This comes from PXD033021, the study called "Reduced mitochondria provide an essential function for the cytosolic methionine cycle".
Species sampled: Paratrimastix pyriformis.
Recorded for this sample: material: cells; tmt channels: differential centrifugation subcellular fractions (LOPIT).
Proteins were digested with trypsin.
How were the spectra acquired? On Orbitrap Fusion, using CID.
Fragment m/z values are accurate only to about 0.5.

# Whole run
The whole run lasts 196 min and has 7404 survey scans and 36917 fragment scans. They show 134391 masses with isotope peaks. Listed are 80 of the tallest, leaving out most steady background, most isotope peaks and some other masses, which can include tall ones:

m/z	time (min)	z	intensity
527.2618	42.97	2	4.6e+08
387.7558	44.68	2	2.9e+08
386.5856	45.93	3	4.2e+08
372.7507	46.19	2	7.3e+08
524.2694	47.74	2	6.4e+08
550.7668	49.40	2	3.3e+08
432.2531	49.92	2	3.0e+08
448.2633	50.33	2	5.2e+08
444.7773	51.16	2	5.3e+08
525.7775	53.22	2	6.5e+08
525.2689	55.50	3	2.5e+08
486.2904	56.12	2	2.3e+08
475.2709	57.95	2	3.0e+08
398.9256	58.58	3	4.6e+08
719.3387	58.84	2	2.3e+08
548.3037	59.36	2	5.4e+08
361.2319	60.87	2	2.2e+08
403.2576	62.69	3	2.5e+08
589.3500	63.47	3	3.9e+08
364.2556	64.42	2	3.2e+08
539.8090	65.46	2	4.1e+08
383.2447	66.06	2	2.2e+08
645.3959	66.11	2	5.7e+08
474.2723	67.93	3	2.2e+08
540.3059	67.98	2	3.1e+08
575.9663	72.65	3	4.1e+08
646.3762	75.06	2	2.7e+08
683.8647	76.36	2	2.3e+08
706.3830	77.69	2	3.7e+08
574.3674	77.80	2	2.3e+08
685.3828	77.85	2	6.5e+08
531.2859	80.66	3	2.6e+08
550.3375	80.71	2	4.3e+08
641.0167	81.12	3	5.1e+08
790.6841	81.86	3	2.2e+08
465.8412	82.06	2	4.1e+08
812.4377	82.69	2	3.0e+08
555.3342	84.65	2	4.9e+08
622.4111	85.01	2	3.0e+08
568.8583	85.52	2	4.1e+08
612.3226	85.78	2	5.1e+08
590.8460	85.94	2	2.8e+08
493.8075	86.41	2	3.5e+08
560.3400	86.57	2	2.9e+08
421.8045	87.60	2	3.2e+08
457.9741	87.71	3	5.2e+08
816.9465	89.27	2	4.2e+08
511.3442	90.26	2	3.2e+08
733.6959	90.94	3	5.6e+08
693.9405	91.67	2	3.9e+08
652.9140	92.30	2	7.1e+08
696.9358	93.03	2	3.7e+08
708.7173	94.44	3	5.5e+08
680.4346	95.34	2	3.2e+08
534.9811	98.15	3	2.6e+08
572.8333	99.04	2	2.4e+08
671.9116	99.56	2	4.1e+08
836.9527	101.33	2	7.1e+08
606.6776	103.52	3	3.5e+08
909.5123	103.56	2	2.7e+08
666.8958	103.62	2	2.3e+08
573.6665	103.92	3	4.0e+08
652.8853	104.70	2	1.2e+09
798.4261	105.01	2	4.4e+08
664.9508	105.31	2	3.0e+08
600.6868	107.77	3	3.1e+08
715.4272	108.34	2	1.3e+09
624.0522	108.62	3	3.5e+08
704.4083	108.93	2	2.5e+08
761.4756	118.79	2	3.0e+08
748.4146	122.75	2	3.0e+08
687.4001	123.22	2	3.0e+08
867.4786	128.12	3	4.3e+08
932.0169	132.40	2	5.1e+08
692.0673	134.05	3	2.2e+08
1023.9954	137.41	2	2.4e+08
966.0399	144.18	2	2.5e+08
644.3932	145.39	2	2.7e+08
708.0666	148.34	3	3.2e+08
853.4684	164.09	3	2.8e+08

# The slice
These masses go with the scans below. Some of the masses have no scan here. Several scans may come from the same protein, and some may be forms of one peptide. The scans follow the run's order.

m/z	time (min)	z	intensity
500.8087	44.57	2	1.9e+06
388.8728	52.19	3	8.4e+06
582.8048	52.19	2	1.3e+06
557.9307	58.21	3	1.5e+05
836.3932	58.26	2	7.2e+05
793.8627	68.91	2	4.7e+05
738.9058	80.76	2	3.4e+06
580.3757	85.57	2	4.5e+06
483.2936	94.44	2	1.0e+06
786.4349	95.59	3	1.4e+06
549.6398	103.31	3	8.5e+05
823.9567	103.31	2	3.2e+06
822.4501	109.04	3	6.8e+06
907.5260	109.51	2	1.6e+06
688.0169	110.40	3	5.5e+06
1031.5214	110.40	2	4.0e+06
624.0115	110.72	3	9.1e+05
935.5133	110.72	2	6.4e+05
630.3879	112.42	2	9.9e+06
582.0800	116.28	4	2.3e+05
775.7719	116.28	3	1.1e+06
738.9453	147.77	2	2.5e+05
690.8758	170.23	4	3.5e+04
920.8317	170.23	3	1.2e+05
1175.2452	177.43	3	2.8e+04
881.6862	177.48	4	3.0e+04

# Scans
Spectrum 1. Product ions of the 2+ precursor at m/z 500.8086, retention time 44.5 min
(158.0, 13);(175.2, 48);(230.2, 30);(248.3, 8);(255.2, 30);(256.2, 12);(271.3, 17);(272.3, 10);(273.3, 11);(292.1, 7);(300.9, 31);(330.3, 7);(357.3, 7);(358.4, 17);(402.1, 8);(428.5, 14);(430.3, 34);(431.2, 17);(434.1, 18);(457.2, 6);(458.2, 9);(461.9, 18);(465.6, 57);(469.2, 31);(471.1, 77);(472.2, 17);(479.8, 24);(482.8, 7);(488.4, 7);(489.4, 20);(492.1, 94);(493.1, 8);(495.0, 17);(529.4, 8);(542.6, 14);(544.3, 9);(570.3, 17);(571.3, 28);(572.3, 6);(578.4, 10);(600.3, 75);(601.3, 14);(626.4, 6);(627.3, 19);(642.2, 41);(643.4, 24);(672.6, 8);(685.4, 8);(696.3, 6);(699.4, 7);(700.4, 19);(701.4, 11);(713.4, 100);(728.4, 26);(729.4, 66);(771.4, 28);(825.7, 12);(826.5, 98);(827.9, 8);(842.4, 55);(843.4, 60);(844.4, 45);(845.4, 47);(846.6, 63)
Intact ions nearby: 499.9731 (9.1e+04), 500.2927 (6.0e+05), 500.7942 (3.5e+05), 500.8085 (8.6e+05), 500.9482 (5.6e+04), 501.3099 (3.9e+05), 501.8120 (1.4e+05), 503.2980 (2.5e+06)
Ranked matches:
* RMAAVALLR (99%)
Marked peaks:
| m/z | ion |
|---|---|
| 158.0 | y1-NH3 |
| 175.2 | y1 |
| 271.3 | b2-NH3 or y2-NH3 |
| 300.9 | b6²⁺ |
| 430.3 | b4 |
| 492.1 | precursor-H2O²⁺ |
| 529.4 | b5 |
| 571.3 | y5 |
| 600.3 | b6 |
| 601.3 | b6+i |
| 642.2 | y6 |
| 685.4 | a7 |
| 713.4 | y7 |
| 826.5 | b8 |

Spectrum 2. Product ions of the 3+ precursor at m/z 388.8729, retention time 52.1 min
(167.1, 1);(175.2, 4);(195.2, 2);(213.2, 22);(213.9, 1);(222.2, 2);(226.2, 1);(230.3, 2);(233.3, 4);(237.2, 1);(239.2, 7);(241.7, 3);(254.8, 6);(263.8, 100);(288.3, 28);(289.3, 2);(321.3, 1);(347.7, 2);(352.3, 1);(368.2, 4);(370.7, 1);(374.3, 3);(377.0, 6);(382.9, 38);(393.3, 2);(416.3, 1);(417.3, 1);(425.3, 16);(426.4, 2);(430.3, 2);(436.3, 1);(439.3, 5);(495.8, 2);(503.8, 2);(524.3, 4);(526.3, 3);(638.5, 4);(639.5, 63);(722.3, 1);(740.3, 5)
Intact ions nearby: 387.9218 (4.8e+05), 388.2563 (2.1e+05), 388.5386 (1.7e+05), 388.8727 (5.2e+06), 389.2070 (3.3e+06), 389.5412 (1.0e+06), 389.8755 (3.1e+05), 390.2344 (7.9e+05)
Ranked matches:
* [+229.1629]-YMDTHLR (99%)
Marked peaks:
| m/z | ion |
|---|---|
| 175.2 | y1 |
| 213.2 | y3²⁺ |
| 254.8 | y4-H2O²⁺ |
| 263.8 | y4²⁺ |
| 288.3 | y2 |
| 382.9 | precursor-H2O³⁺ |
| 425.3 | y3 |
| 426.4 | y3+i |
| 439.3 | b5²⁺ |
| 524.3 | b2 |
| 526.3 | y4 |
| 639.5 | b3 |
| 740.3 | b4 |

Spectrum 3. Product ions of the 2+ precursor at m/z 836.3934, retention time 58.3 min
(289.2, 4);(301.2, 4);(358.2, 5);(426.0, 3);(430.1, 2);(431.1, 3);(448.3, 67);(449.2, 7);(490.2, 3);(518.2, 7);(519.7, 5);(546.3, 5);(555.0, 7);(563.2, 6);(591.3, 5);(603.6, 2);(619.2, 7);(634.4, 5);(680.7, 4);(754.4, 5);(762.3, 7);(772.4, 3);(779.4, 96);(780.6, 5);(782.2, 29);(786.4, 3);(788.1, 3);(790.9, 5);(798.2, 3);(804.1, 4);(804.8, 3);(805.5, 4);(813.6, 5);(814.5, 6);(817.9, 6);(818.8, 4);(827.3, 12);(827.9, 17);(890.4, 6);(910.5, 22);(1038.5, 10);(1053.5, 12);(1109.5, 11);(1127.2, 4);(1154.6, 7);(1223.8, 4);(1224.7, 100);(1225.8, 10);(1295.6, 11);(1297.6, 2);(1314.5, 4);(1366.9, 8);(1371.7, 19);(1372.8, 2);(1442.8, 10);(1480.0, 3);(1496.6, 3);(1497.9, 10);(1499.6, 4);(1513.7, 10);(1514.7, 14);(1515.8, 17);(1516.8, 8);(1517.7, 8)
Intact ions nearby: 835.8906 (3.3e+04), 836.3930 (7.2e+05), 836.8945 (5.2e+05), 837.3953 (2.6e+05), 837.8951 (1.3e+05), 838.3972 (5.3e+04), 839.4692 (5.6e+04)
Ranked matches:
* [+229.1629]-AGC[+57.0215]TYQQADAAMR (99%)
Marked peaks:
| m/z | ion |
|---|---|
| 289.2 | y2-NH3 |
| 301.2 | b1 |
| 358.2 | b2 |
| 448.3 | y4 |
| 449.2 | y4+i |
| 490.2 | a3 |
| 518.2 | b3 |
| 546.3 | y5-NH3 |
| 563.2 | y5 |
| 591.3 | a4 |
| 619.2 | b4 |
| 634.4 | y6 |
| 754.4 | a5 |
| 762.3 | y7 |
| 782.2 | b5 |
| 827.3 | precursor-H2O²⁺ |
| 890.4 | y8 |
| 910.5 | b6 |
| 1038.5 | b7 |
| 1053.5 | y9 |
| 1109.5 | b8 |
| 1154.6 | y10 |
| 1224.7 | b9 |
| 1225.8 | b9+i |
| 1295.6 | b10 |
| 1297.6 | y11-NH3 |
| 1314.5 | y11 |
| 1366.9 | b11 |
| 1371.7 | y12 |
| 1372.8 | y12+i |
| 1497.9 | b12 |

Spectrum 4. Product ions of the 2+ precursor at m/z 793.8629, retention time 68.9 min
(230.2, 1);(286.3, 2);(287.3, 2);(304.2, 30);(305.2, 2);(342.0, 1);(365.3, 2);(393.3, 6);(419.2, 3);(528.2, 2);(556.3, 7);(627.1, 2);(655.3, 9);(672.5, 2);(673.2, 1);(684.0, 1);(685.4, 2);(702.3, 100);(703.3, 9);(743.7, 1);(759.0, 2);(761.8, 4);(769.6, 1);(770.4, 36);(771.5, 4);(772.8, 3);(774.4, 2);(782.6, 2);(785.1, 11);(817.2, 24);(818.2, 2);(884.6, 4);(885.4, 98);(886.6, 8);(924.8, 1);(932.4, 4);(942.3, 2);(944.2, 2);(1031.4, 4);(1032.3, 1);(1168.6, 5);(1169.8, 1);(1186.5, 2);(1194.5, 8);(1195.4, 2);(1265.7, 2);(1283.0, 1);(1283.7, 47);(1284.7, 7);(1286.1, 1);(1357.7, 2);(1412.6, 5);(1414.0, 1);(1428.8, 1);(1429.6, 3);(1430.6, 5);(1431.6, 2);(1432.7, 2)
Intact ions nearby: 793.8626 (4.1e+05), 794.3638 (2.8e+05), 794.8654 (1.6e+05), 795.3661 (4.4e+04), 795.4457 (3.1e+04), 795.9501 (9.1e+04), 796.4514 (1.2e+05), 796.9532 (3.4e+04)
Ranked matches:
* [+229.1629]-YYVDDGPEDER (99%)
Marked peaks:
| m/z | ion |
|---|---|
| 286.3 | y2-H2O |
| 304.2 | y2 |
| 365.3 | a1 |
| 393.3 | b1 |
| 419.2 | y3 |
| 556.3 | b2 |
| 655.3 | b3 |
| 702.3 | y6 |
| 703.3 | y6+i |
| 770.4 | b4 |
| 771.5 | b4+i |
| 785.1 | precursor-H2O²⁺ |
| 817.2 | y7 |
| 818.2 | y7+i |
| 885.4 | b5 |
| 886.6 | b5+i |
| 932.4 | y8 |
| 942.3 | b6 |
| 1031.4 | y9 |
| 1032.3 | y9+i |
| 1168.6 | b8 |
| 1194.5 | y10 |
| 1195.4 | y10+i |
| 1265.7 | b9-H2O |
| 1283.7 | b9 |
| 1284.7 | b9+i |
| 1412.6 | b10 |

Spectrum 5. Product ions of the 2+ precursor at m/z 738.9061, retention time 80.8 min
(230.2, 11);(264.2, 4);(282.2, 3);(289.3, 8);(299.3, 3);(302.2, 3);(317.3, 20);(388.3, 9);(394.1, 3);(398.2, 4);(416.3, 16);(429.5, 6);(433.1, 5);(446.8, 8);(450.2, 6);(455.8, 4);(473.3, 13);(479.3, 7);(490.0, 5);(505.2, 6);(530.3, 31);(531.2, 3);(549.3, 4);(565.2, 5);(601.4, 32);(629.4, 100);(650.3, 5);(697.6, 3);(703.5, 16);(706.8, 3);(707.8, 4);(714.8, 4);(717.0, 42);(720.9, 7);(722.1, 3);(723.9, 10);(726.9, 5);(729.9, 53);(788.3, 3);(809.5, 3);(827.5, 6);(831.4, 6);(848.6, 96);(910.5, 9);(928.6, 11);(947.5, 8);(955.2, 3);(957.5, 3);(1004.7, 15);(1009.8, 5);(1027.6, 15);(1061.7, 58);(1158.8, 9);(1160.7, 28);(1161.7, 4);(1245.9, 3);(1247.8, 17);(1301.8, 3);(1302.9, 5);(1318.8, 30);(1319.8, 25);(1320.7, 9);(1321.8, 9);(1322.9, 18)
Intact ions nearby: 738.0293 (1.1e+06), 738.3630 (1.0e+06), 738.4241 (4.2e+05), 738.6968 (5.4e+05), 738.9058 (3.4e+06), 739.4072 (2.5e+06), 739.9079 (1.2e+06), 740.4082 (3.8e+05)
Ranked matches:
* [+229.1629]-SVGGVPTTVMSGR (99%)
Marked peaks:
| m/z | ion |
|---|---|
| 289.3 | a1 |
| 302.2 | y3-NH3 |
| 317.3 | b1 |
| 388.3 | a2 |
| 398.2 | b2-H2O |
| 416.3 | b2 |
| 450.2 | y4 |
| 473.3 | b3 |
| 530.3 | b4 |
| 549.3 | y5 |
| 601.4 | a5 |
| 629.4 | b5 |
| 650.3 | y6 |
| 729.9 | precursor-H2O²⁺ |
| 809.5 | b7-H2O |
| 827.5 | b7 |
| 831.4 | y8-NH3 |
| 848.6 | y8 |
| 910.5 | b8-H2O |
| 928.6 | b8 |
| 947.5 | y9 |
| 1004.7 | y10 |
| 1009.8 | b9-H2O |
| 1027.6 | b9 |
| 1061.7 | y11 |
| 1158.8 | b10 |
| 1160.7 | y12 |
| 1161.7 | y12+i |
| 1245.9 | b11 |
| 1302.9 | b12 |

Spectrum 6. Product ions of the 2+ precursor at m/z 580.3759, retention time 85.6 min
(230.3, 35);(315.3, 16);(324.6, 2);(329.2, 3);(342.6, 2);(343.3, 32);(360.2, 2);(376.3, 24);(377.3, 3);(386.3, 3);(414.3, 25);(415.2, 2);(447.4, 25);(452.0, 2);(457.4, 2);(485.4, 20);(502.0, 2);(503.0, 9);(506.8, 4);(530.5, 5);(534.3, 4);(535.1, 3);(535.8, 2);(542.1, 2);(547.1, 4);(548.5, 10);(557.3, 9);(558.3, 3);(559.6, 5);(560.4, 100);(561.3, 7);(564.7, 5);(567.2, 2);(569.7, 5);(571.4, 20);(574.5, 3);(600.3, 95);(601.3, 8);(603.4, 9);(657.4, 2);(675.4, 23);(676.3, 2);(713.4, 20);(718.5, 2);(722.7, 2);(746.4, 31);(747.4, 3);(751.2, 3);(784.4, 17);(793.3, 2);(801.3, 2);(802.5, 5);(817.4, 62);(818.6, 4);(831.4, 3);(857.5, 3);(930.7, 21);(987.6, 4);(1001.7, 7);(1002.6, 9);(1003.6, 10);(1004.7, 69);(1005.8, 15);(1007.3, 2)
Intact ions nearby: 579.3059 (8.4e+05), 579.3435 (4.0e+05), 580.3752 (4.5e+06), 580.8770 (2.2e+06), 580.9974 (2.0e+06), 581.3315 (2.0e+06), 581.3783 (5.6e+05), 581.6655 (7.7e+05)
Ranked matches:
* [+229.1629]-LAADLAK[+229.1629] (99%)
Marked peaks:
| m/z | ion |
|---|---|
| 315.3 | a1 |
| 343.3 | b1 |
| 376.3 | y1 |
| 377.3 | y1+i |
| 386.3 | a2 |
| 414.3 | b2 |
| 415.2 | b2+i |
| 447.4 | y2 |
| 457.4 | a3 |
| 485.4 | b3 |
| 560.4 | y3 |
| 561.3 | y3+i |
| 571.4 | precursor-H2O²⁺ |
| 600.3 | b4 |
| 601.3 | b4+i |
| 657.4 | y4-H2O |
| 675.4 | y4 |
| 676.3 | y4+i |
| 713.4 | b5 |
| 746.4 | y5 |
| 747.4 | y5+i |
| 784.4 | b6 |
| 817.4 | y6 |
| 818.6 | y6+i |

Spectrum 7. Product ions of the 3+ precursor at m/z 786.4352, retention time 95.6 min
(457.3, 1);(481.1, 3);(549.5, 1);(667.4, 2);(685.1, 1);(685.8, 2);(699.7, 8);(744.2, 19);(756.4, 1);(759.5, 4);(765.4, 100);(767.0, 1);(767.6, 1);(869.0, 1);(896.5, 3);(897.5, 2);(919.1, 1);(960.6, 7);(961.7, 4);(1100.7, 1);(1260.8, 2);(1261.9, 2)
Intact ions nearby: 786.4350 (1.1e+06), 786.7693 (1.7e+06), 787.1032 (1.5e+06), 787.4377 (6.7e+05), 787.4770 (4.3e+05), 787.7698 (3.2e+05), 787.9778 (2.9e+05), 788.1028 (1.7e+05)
Ranked matches:
* [+229.1629]-AGVGVC[+57.0215]AM[+15.9949]GVLHPQLVM[+15.9949]K[+229.1629] (60%)
Marked peaks:
| m/z | ion |
|---|---|
| 457.3 | b3 |
| 481.1 | y6²⁺ |
| 667.4 | y16³⁺ |
| 699.7 | b12²⁺ |
| 960.6 | y6 |
| 961.7 | y6+i |

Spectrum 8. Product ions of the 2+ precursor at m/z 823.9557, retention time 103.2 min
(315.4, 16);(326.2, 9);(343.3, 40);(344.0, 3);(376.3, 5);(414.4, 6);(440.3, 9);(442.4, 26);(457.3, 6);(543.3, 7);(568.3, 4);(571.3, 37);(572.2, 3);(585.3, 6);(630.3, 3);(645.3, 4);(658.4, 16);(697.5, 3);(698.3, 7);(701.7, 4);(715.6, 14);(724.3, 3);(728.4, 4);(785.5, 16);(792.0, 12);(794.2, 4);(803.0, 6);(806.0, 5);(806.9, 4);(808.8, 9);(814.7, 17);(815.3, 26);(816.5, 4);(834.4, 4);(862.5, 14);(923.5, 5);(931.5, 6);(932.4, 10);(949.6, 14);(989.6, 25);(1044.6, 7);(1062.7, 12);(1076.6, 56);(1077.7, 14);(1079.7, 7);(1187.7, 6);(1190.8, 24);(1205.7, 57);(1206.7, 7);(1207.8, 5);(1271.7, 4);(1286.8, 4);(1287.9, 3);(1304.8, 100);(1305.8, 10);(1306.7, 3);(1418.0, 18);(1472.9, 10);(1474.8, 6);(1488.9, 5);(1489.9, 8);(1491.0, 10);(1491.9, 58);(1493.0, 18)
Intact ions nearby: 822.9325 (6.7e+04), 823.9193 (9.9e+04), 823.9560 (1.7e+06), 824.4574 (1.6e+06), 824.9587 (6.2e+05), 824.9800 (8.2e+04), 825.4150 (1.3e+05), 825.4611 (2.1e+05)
Ranked matches:
* [+229.1629]-LVESGFSLQNPAR (99%)
Marked peaks:
| m/z | ion |
|---|---|
| 315.4 | a1 |
| 326.2 | y3-NH3 |
| 343.3 | y3 |
| 414.4 | a2 |
| 440.3 | y4-NH3 |
| 442.4 | b2 |
| 457.3 | y4 |
| 543.3 | a3 |
| 568.3 | y5-NH3 |
| 571.3 | b3 |
| 572.2 | b3+i |
| 585.3 | y5 |
| 658.4 | b4 |
| 697.5 | b5-H2O |
| 715.6 | b5 |
| 785.5 | y7 |
| 815.3 | precursor-H2O²⁺ |
| 862.5 | b6 |
| 931.5 | b7-H2O |
| 932.4 | y8 |
| 949.6 | b7 |
| 989.6 | y9 |
| 1044.6 | b8-H2O |
| 1062.7 | b8 |
| 1076.6 | y10 |
| 1077.7 | y10+i |
| 1187.7 | y11-H2O |
| 1190.8 | b9 |
| 1205.7 | y11 |
| 1206.7 | y11+i |
| 1304.8 | y12 or b10 |
| 1472.9 | b12 |

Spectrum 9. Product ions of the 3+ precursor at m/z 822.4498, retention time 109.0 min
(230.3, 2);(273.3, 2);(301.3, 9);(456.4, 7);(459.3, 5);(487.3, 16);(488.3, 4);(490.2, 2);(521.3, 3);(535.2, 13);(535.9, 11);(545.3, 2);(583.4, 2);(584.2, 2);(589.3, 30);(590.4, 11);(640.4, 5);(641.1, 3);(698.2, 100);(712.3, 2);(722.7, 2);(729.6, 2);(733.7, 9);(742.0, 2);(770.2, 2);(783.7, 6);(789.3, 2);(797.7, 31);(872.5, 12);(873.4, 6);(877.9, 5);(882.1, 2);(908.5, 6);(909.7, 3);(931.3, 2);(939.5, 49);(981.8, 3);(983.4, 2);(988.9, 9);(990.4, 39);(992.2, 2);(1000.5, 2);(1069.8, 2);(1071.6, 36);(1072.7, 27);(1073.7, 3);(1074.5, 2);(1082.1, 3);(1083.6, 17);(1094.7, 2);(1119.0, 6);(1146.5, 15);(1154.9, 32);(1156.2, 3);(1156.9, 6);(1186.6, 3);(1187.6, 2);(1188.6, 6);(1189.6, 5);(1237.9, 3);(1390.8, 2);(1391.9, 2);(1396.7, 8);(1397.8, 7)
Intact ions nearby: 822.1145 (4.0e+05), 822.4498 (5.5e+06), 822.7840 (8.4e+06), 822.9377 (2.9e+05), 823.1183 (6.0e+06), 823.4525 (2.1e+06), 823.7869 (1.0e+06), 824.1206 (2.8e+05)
Ranked matches:
* [+229.1629]-AWPQK[+229.1629]PLDAQPADVWER (99%)
Marked peaks:
| m/z | ion |
|---|---|
| 273.3 | a1 |
| 301.3 | b1 |
| 459.3 | a2 |
| 487.3 | b2 |
| 488.3 | b2+i |
| 490.2 | y3 |
| 535.2 | b5²⁺ |
| 589.3 | y4 |
| 590.4 | y4+i |
| 640.4 | b7²⁺ |
| 698.2 | b8²⁺ |
| 712.3 | b4 |
| 733.7 | b9²⁺ |
| 797.7 | b10²⁺ |
| 872.5 | y7 |
| 873.4 | y7+i |
| 939.5 | b13²⁺ |
| 988.9 | b14²⁺ |
| 990.4 | y15²⁺ |
| 1000.5 | y8 |
| 1069.8 | b5 |
| 1071.6 | y9 |
| 1072.7 | y9+i |
| 1146.5 | b16²⁺ |
| 1186.6 | y10 |
| 1187.6 | y10+i |
| 1396.7 | y12 |
| 1397.8 | y12+i |

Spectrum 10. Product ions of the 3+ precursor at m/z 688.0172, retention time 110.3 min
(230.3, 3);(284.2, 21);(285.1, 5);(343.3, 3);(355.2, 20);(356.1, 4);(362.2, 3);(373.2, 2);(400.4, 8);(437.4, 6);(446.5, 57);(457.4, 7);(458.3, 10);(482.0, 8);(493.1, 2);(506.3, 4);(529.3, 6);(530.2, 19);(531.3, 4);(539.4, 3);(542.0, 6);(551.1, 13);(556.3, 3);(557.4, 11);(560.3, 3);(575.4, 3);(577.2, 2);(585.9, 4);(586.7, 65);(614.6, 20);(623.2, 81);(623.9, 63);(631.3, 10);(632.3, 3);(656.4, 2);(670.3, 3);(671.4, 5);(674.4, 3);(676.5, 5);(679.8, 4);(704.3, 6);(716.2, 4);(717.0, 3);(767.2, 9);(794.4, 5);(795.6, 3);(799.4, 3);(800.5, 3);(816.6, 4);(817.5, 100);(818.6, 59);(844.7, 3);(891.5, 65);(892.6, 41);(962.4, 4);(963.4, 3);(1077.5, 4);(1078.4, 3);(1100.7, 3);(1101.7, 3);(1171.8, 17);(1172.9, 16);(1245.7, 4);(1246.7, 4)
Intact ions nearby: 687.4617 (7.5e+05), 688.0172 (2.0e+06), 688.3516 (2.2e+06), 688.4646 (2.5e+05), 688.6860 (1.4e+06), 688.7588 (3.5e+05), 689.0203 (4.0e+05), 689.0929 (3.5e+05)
Ranked matches:
* [+229.1629]-FEPTIPADAPYTPEER (99%)
Marked peaks:
| m/z | ion |
|---|---|
| 446.5 | y7²⁺ |
| 482.0 | y8²⁺ |
| 506.3 | b2 |
| 530.2 | y4 |
| 531.3 | y4+i |
| 539.4 | y9²⁺ |
| 551.1 | b8²⁺ |
| 575.4 | a3 |
| 586.7 | b9²⁺ |
| 614.6 | y11-H2O²⁺ |
| 623.2 | y11²⁺ |
| 631.3 | y5 |
| 632.3 | y5+i |
| 679.8 | y12²⁺ |
| 767.2 | b12²⁺ |
| 794.4 | y6 |
| 795.6 | y6+i |
| 799.4 | b5-H2O |
| 817.5 | b5 |
| 818.6 | b5+i |
| 891.5 | y7 |
| 892.6 | y7+i |
| 962.4 | y8 |
| 1077.5 | y9 |
| 1078.4 | y9+i |
| 1100.7 | b8 |
| 1101.7 | b8+i |
| 1171.8 | b9 |
| 1172.9 | b9+i |
| 1245.7 | y11 |

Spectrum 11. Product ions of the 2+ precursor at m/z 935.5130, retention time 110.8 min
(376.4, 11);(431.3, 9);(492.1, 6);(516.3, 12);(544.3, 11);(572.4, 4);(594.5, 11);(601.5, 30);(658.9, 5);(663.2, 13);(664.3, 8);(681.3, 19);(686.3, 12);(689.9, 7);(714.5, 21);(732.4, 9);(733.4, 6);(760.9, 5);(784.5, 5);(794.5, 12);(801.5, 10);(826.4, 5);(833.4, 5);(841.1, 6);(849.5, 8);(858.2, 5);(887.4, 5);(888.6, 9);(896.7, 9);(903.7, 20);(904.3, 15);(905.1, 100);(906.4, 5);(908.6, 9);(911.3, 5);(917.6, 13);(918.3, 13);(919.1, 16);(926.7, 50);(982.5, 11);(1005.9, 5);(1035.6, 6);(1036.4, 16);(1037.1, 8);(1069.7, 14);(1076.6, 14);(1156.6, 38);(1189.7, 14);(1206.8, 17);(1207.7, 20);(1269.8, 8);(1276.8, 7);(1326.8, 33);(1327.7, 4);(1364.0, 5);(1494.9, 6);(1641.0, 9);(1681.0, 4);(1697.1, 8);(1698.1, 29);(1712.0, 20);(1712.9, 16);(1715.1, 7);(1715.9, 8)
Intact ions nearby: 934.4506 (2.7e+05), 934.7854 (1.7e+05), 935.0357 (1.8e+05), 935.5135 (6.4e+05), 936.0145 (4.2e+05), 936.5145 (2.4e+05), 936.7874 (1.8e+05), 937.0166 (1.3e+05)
Ranked matches:
* [+229.1629]-SNIGISSGMLSSMK[+229.1629] (99%)
Marked peaks:
| m/z | ion |
|---|---|
| 376.4 | y1 |
| 431.3 | b2 |
| 516.3 | a3 |
| 544.3 | b3 |
| 594.5 | y3 |
| 601.5 | b4 |
| 681.3 | y4 |
| 714.5 | b5 |
| 784.5 | b6-NH3 |
| 794.5 | y5 |
| 801.5 | b6 |
| 888.6 | b7 |
| 908.6 | y6-NH3 |
| 917.6 | a8 |
| 926.7 | precursor-H2O²⁺ |
| 982.5 | y7 |
| 1069.7 | y8 |
| 1076.6 | b9 |
| 1156.6 | y9 |
| 1189.7 | b10 |
| 1269.8 | y10 |
| 1276.8 | b11 |
| 1326.8 | y11 |
| 1327.7 | y11+i |
| 1494.9 | b13 |

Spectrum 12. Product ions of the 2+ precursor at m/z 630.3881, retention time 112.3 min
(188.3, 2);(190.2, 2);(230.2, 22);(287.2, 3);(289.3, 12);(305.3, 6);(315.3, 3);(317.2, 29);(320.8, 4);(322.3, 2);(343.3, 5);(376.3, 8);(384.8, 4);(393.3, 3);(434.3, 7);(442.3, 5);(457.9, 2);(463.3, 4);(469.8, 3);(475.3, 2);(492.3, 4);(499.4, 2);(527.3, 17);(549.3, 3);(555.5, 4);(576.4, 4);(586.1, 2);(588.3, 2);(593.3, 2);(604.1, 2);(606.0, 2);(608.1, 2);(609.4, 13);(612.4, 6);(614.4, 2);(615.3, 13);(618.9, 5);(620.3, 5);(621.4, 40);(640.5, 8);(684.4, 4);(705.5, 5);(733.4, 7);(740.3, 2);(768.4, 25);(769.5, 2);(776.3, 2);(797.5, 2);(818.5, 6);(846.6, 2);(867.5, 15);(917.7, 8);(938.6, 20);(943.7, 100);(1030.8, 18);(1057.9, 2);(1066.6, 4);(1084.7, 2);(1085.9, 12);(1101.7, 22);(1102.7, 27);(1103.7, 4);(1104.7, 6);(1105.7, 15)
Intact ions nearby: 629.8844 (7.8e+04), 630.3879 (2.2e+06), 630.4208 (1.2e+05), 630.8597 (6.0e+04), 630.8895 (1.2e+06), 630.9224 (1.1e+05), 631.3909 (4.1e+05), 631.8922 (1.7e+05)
Ranked matches:
* [+229.1629]-SPLLQVAFR (99%)
Marked peaks:
| m/z | ion |
|---|---|
| 289.3 | a1 |
| 305.3 | y2-NH3 |
| 317.2 | b1 |
| 322.3 | y2 |
| 376.3 | y3-NH3 |
| 393.3 | y3 |
| 492.3 | y4 |
| 499.4 | a3 |
| 527.3 | b3 |
| 612.4 | a4 |
| 620.3 | y5 |
| 621.4 | precursor-H2O²⁺ |
| 640.5 | b4 |
| 733.4 | y6 |
| 768.4 | b5 |
| 769.5 | b5+i |
| 846.6 | y7 |
| 867.5 | b6 |
| 938.6 | b7 |
| 943.7 | y8 |
| 1085.9 | b8 |

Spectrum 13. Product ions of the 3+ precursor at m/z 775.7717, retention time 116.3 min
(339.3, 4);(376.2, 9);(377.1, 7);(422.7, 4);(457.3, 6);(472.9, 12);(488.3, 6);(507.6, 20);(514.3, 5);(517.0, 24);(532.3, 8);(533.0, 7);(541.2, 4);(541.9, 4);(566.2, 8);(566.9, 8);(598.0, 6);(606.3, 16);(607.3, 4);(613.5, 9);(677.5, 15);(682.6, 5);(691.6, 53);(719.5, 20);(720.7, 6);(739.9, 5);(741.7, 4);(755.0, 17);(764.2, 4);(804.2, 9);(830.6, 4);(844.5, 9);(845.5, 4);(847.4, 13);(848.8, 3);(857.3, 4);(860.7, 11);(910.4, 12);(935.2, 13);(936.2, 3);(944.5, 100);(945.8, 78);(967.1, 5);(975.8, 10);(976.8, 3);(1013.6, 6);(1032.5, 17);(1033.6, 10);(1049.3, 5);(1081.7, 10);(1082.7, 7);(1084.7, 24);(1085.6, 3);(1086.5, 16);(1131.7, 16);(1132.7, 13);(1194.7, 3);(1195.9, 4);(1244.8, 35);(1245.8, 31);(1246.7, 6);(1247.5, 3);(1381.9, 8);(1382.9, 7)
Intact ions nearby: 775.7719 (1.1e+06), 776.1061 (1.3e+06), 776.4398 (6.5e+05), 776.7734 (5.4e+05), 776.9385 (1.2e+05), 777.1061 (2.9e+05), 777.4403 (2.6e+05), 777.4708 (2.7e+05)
Ranked matches:
* [+229.1629]-AGVGVC[+57.0215]AMGVLHPQLVMK[+229.1629] (99%)
Marked peaks:
| m/z | ion |
|---|---|
| 376.2 | y1 |
| 457.3 | b3 |
| 472.9 | y6²⁺ |
| 507.6 | y2 or b9-H2O²⁺ |
| 514.3 | b4 |
| 517.0 | b9²⁺ |
| 598.0 | y8²⁺ |
| 606.3 | y3 |
| 607.3 | y3+i |
| 613.5 | b5 |
| 691.6 | b12²⁺ |
| 719.5 | y4 |
| 720.7 | y4+i |
| 739.9 | b13²⁺ |
| 741.7 | y11²⁺ |
| 804.2 | b14²⁺ |
| 830.6 | y5-NH3 |
| 844.5 | b7 |
| 845.5 | b7+i |
| 847.4 | y5 |
| 857.3 | y13²⁺ |
| 860.7 | b15²⁺ |
| 910.4 | b16²⁺ |
| 935.2 | y15²⁺ |
| 944.5 | y6 |
| 975.8 | b17²⁺ |
| 1032.5 | b9 |
| 1033.6 | b9+i |
| 1081.7 | y7 |
| 1082.7 | y7+i |
| 1131.7 | b10 |
| 1132.7 | b10+i |
| 1194.7 | y8 |
| 1244.8 | b11 |
| 1245.8 | b11+i |
| 1381.9 | b12 |
| 1382.9 | b12+i |

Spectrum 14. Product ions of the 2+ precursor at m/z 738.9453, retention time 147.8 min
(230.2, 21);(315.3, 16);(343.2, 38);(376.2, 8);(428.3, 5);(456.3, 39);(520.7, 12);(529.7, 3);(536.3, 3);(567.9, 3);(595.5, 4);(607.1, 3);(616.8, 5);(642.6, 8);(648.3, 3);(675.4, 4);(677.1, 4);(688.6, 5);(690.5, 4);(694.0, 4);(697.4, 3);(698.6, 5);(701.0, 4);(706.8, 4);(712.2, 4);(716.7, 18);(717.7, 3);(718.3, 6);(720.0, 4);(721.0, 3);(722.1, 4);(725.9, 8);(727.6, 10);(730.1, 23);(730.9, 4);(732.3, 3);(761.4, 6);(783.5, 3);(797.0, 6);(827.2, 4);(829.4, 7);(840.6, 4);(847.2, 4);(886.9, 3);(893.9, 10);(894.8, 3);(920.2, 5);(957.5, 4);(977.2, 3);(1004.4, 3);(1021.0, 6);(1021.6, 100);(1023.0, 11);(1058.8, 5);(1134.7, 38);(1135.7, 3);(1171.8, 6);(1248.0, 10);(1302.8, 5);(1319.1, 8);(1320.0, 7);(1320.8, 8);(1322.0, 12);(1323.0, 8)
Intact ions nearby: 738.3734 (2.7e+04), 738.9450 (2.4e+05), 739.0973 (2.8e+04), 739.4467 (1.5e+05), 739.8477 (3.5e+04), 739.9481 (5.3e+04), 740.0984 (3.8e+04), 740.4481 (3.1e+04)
Ranked matches:
* [+229.1629]-LLPYIQTLMR (99%)
Marked peaks:
| m/z | ion |
|---|---|
| 315.3 | a1 |
| 343.2 | b1 |
| 428.3 | a2 |
| 456.3 | b2 |
| 520.7 | y4 |
| 567.9 | y9²⁺ |
| 648.3 | y5 |
| 688.6 | a4 |
| 698.6 | b4-H2O |
| 716.7 | b4 |
| 717.7 | b4+i |
| 730.1 | precursor-H2O²⁺ |
| 761.4 | y6 |
| 1021.6 | y8 |
| 1058.8 | b7 |
| 1134.7 | y9 |
| 1135.7 | y9+i |
| 1171.8 | b8 |
| 1302.8 | b9 |

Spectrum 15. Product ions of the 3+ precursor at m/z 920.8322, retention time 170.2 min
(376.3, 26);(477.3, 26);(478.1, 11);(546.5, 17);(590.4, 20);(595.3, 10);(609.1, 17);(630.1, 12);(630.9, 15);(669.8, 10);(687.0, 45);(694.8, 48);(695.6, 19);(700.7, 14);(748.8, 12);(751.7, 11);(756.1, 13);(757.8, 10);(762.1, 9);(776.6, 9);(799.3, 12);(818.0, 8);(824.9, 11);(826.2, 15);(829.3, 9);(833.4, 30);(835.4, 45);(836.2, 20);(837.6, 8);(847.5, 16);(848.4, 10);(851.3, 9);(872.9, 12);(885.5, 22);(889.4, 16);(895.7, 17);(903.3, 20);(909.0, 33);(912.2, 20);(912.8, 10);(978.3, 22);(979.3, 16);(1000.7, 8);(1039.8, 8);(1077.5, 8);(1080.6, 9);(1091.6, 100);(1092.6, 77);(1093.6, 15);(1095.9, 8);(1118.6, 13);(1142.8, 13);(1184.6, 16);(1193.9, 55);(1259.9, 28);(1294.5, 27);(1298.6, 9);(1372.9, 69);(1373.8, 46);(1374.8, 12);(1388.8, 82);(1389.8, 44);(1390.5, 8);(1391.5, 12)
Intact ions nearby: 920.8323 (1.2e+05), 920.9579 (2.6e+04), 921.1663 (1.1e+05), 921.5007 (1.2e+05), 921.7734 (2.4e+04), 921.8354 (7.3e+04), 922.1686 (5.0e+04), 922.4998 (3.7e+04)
Ranked matches:
* [+229.1629]-LFEEVMLPAIPDEDVGDALTK[+229.1629] (99%)
Marked peaks:
| m/z | ion |
|---|---|
| 376.3 | y1 |
| 477.3 | y2 |
| 590.4 | y3 |
| 687.0 | b10²⁺ |
| 694.8 | y11²⁺ |
| 751.7 | y12²⁺ |
| 776.6 | y5 |
| 833.4 | y6 |
| 835.4 | y14²⁺ |
| 847.5 | b5 |
| 848.4 | b5+i |
| 1091.6 | b7 |
| 1092.6 | b7+i |
| 1142.8 | b19²⁺ |
| 1259.9 | b9 |
| 1372.9 | b10 |
| 1373.8 | b10+i |
| 1388.8 | y11 |
| 1389.8 | y11+i |

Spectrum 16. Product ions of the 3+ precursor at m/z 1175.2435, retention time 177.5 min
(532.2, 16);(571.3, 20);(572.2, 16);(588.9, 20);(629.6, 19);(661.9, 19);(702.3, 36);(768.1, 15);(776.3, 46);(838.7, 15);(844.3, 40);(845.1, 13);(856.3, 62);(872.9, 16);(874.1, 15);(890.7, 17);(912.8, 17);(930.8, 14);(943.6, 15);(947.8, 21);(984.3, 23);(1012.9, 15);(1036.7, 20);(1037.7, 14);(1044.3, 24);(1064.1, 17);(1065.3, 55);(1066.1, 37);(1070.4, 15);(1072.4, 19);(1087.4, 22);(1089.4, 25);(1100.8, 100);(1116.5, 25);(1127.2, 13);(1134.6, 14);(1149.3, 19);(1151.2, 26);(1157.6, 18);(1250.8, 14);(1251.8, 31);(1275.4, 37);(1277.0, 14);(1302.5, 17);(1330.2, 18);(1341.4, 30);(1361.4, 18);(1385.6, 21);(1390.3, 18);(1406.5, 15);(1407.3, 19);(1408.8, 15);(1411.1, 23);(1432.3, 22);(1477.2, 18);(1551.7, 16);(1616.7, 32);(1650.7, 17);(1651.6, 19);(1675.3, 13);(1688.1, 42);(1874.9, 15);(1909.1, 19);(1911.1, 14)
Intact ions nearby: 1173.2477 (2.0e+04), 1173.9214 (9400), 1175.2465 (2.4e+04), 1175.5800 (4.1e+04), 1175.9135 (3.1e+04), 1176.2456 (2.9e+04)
Ranked matches:
* [+229.1629]-LLDGTDVC[+57.0215]GDYLVWAGDGHTLLFDMLNQR (99%)
Marked peaks:
| m/z | ion |
|---|---|
| 571.3 | b3 |
| 776.3 | y6 |
| 844.3 | b6 or y15²⁺ |
| 943.6 | b7 |
| 1036.7 | y8 |
| 1037.7 | y8+i |
| 1250.8 | y10 |
| 1275.4 | b10 |
| 1432.3 | b24²⁺ |
| 1477.2 | y26²⁺ |
| 1551.7 | b12 |
| 1616.7 | y14 |
| 1650.7 | b13 |
| 1651.6 | b13+i |
| 1675.3 | b28²⁺ |

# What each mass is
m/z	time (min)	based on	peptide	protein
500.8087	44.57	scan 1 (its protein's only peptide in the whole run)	RMAAVALLR	DRBM domain-containing protein (A0ABQ8UIX2) (rests on one peptide)
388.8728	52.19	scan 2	[+229.1629]-YMDTHLR	Phytoene dehydrogenase (A0ABQ8UIA1)
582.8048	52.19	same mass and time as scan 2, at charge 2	[+229.1629]-YMDTHLR	Phytoene dehydrogenase (A0ABQ8UIA1)
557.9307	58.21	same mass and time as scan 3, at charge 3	[+229.1629]-AGC[+57.0215]TYQQADAAMR	PB1 domain-containing protein (A0ABQ8UR45)
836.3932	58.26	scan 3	[+229.1629]-AGC[+57.0215]TYQQADAAMR	PB1 domain-containing protein (A0ABQ8UR45)
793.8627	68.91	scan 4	[+229.1629]-YYVDDGPEDER	PB1 domain-containing protein (A0ABQ8UR45)
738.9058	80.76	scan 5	[+229.1629]-SVGGVPTTVMSGR	Phytoene dehydrogenase (A0ABQ8UIA1)
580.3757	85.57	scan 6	[+229.1629]-LAADLAK[+229.1629]	Auxin transport protein BIG (A0ABQ8UET3)
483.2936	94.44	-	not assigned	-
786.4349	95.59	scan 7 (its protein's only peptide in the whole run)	[+229.1629]-AGVGVC[+57.0215]AM[+15.9949]GVLHPQLVM[+15.9949]K[+229.1629] (uncertain)	V-type proton ATPase proteolipid subunit (A0ABQ8UAF8), if the peptide is right (rests on one peptide)
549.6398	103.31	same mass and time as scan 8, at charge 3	[+229.1629]-LVESGFSLQNPAR	Auxin transport protein BIG (A0ABQ8UET3)
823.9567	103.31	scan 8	[+229.1629]-LVESGFSLQNPAR	Auxin transport protein BIG (A0ABQ8UET3)
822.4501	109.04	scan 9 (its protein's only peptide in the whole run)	[+229.1629]-AWPQK[+229.1629]PLDAQPADVWER	Thioesterase domain-containing protein (A0ABQ8UK38) (rests on one peptide)
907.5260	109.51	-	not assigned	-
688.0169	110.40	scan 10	[+229.1629]-FEPTIPADAPYTPEER	Phytoene dehydrogenase (A0ABQ8UIA1)
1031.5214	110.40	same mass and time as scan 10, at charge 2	[+229.1629]-FEPTIPADAPYTPEER	Phytoene dehydrogenase (A0ABQ8UIA1)
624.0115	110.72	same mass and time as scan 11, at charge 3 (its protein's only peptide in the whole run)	[+229.1629]-SNIGISSGMLSSMK[+229.1629]	Uncharacterized protein (A0ABQ8UJC3) (rests on one peptide)
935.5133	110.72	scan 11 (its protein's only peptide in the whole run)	[+229.1629]-SNIGISSGMLSSMK[+229.1629]	Uncharacterized protein (A0ABQ8UJC3) (rests on one peptide)
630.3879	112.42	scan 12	[+229.1629]-SPLLQVAFR	Phytoene dehydrogenase (A0ABQ8UIA1)
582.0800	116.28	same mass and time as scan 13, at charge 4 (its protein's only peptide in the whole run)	[+229.1629]-AGVGVC[+57.0215]AMGVLHPQLVMK[+229.1629]	V-type proton ATPase proteolipid subunit (A0ABQ8UAF8) (rests on one peptide)
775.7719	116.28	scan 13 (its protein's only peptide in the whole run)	[+229.1629]-AGVGVC[+57.0215]AMGVLHPQLVMK[+229.1629]	V-type proton ATPase proteolipid subunit (A0ABQ8UAF8) (rests on one peptide)
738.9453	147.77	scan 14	[+229.1629]-LLPYIQTLMR	PB1 domain-containing protein (A0ABQ8UR45)
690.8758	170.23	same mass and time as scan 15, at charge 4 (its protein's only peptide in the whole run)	[+229.1629]-LFEEVMLPAIPDEDVGDALTK[+229.1629]	F-box domain-containing protein (A0ABQ8UGH2) (rests on one peptide)
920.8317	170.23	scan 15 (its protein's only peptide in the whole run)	[+229.1629]-LFEEVMLPAIPDEDVGDALTK[+229.1629]	F-box domain-containing protein (A0ABQ8UGH2) (rests on one peptide)
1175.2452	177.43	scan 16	[+229.1629]-LLDGTDVC[+57.0215]GDYLVWAGDGHTLLFDMLNQR	Phytoene dehydrogenase (A0ABQ8UIA1)
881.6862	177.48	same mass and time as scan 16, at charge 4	[+229.1629]-LLDGTDVC[+57.0215]GDYLVWAGDGHTLLFDMLNQR	Phytoene dehydrogenase (A0ABQ8UIA1)

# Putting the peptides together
- Scans 2, 5, 10, 12 and 16: 5 peptides of Phytoene dehydrogenase (PAPYR_5236, A0ABQ8UIA1). These scans cover residues 91-106, 207-215, 315-350 and 614-626 of its 662 residues.
- Scans 3, 4 and 14: 3 peptides of PB1 domain-containing protein (PAPYR_3036, A0ABQ8UR45). These scans cover residues 64-74 and 395-417 of its 451 residues.
- Scans 6 and 8: 2 peptides of Auxin transport protein BIG (PAPYR_8637, A0ABQ8UET3). These scans cover residues 407-419 and 536-542 of its 2710 residues.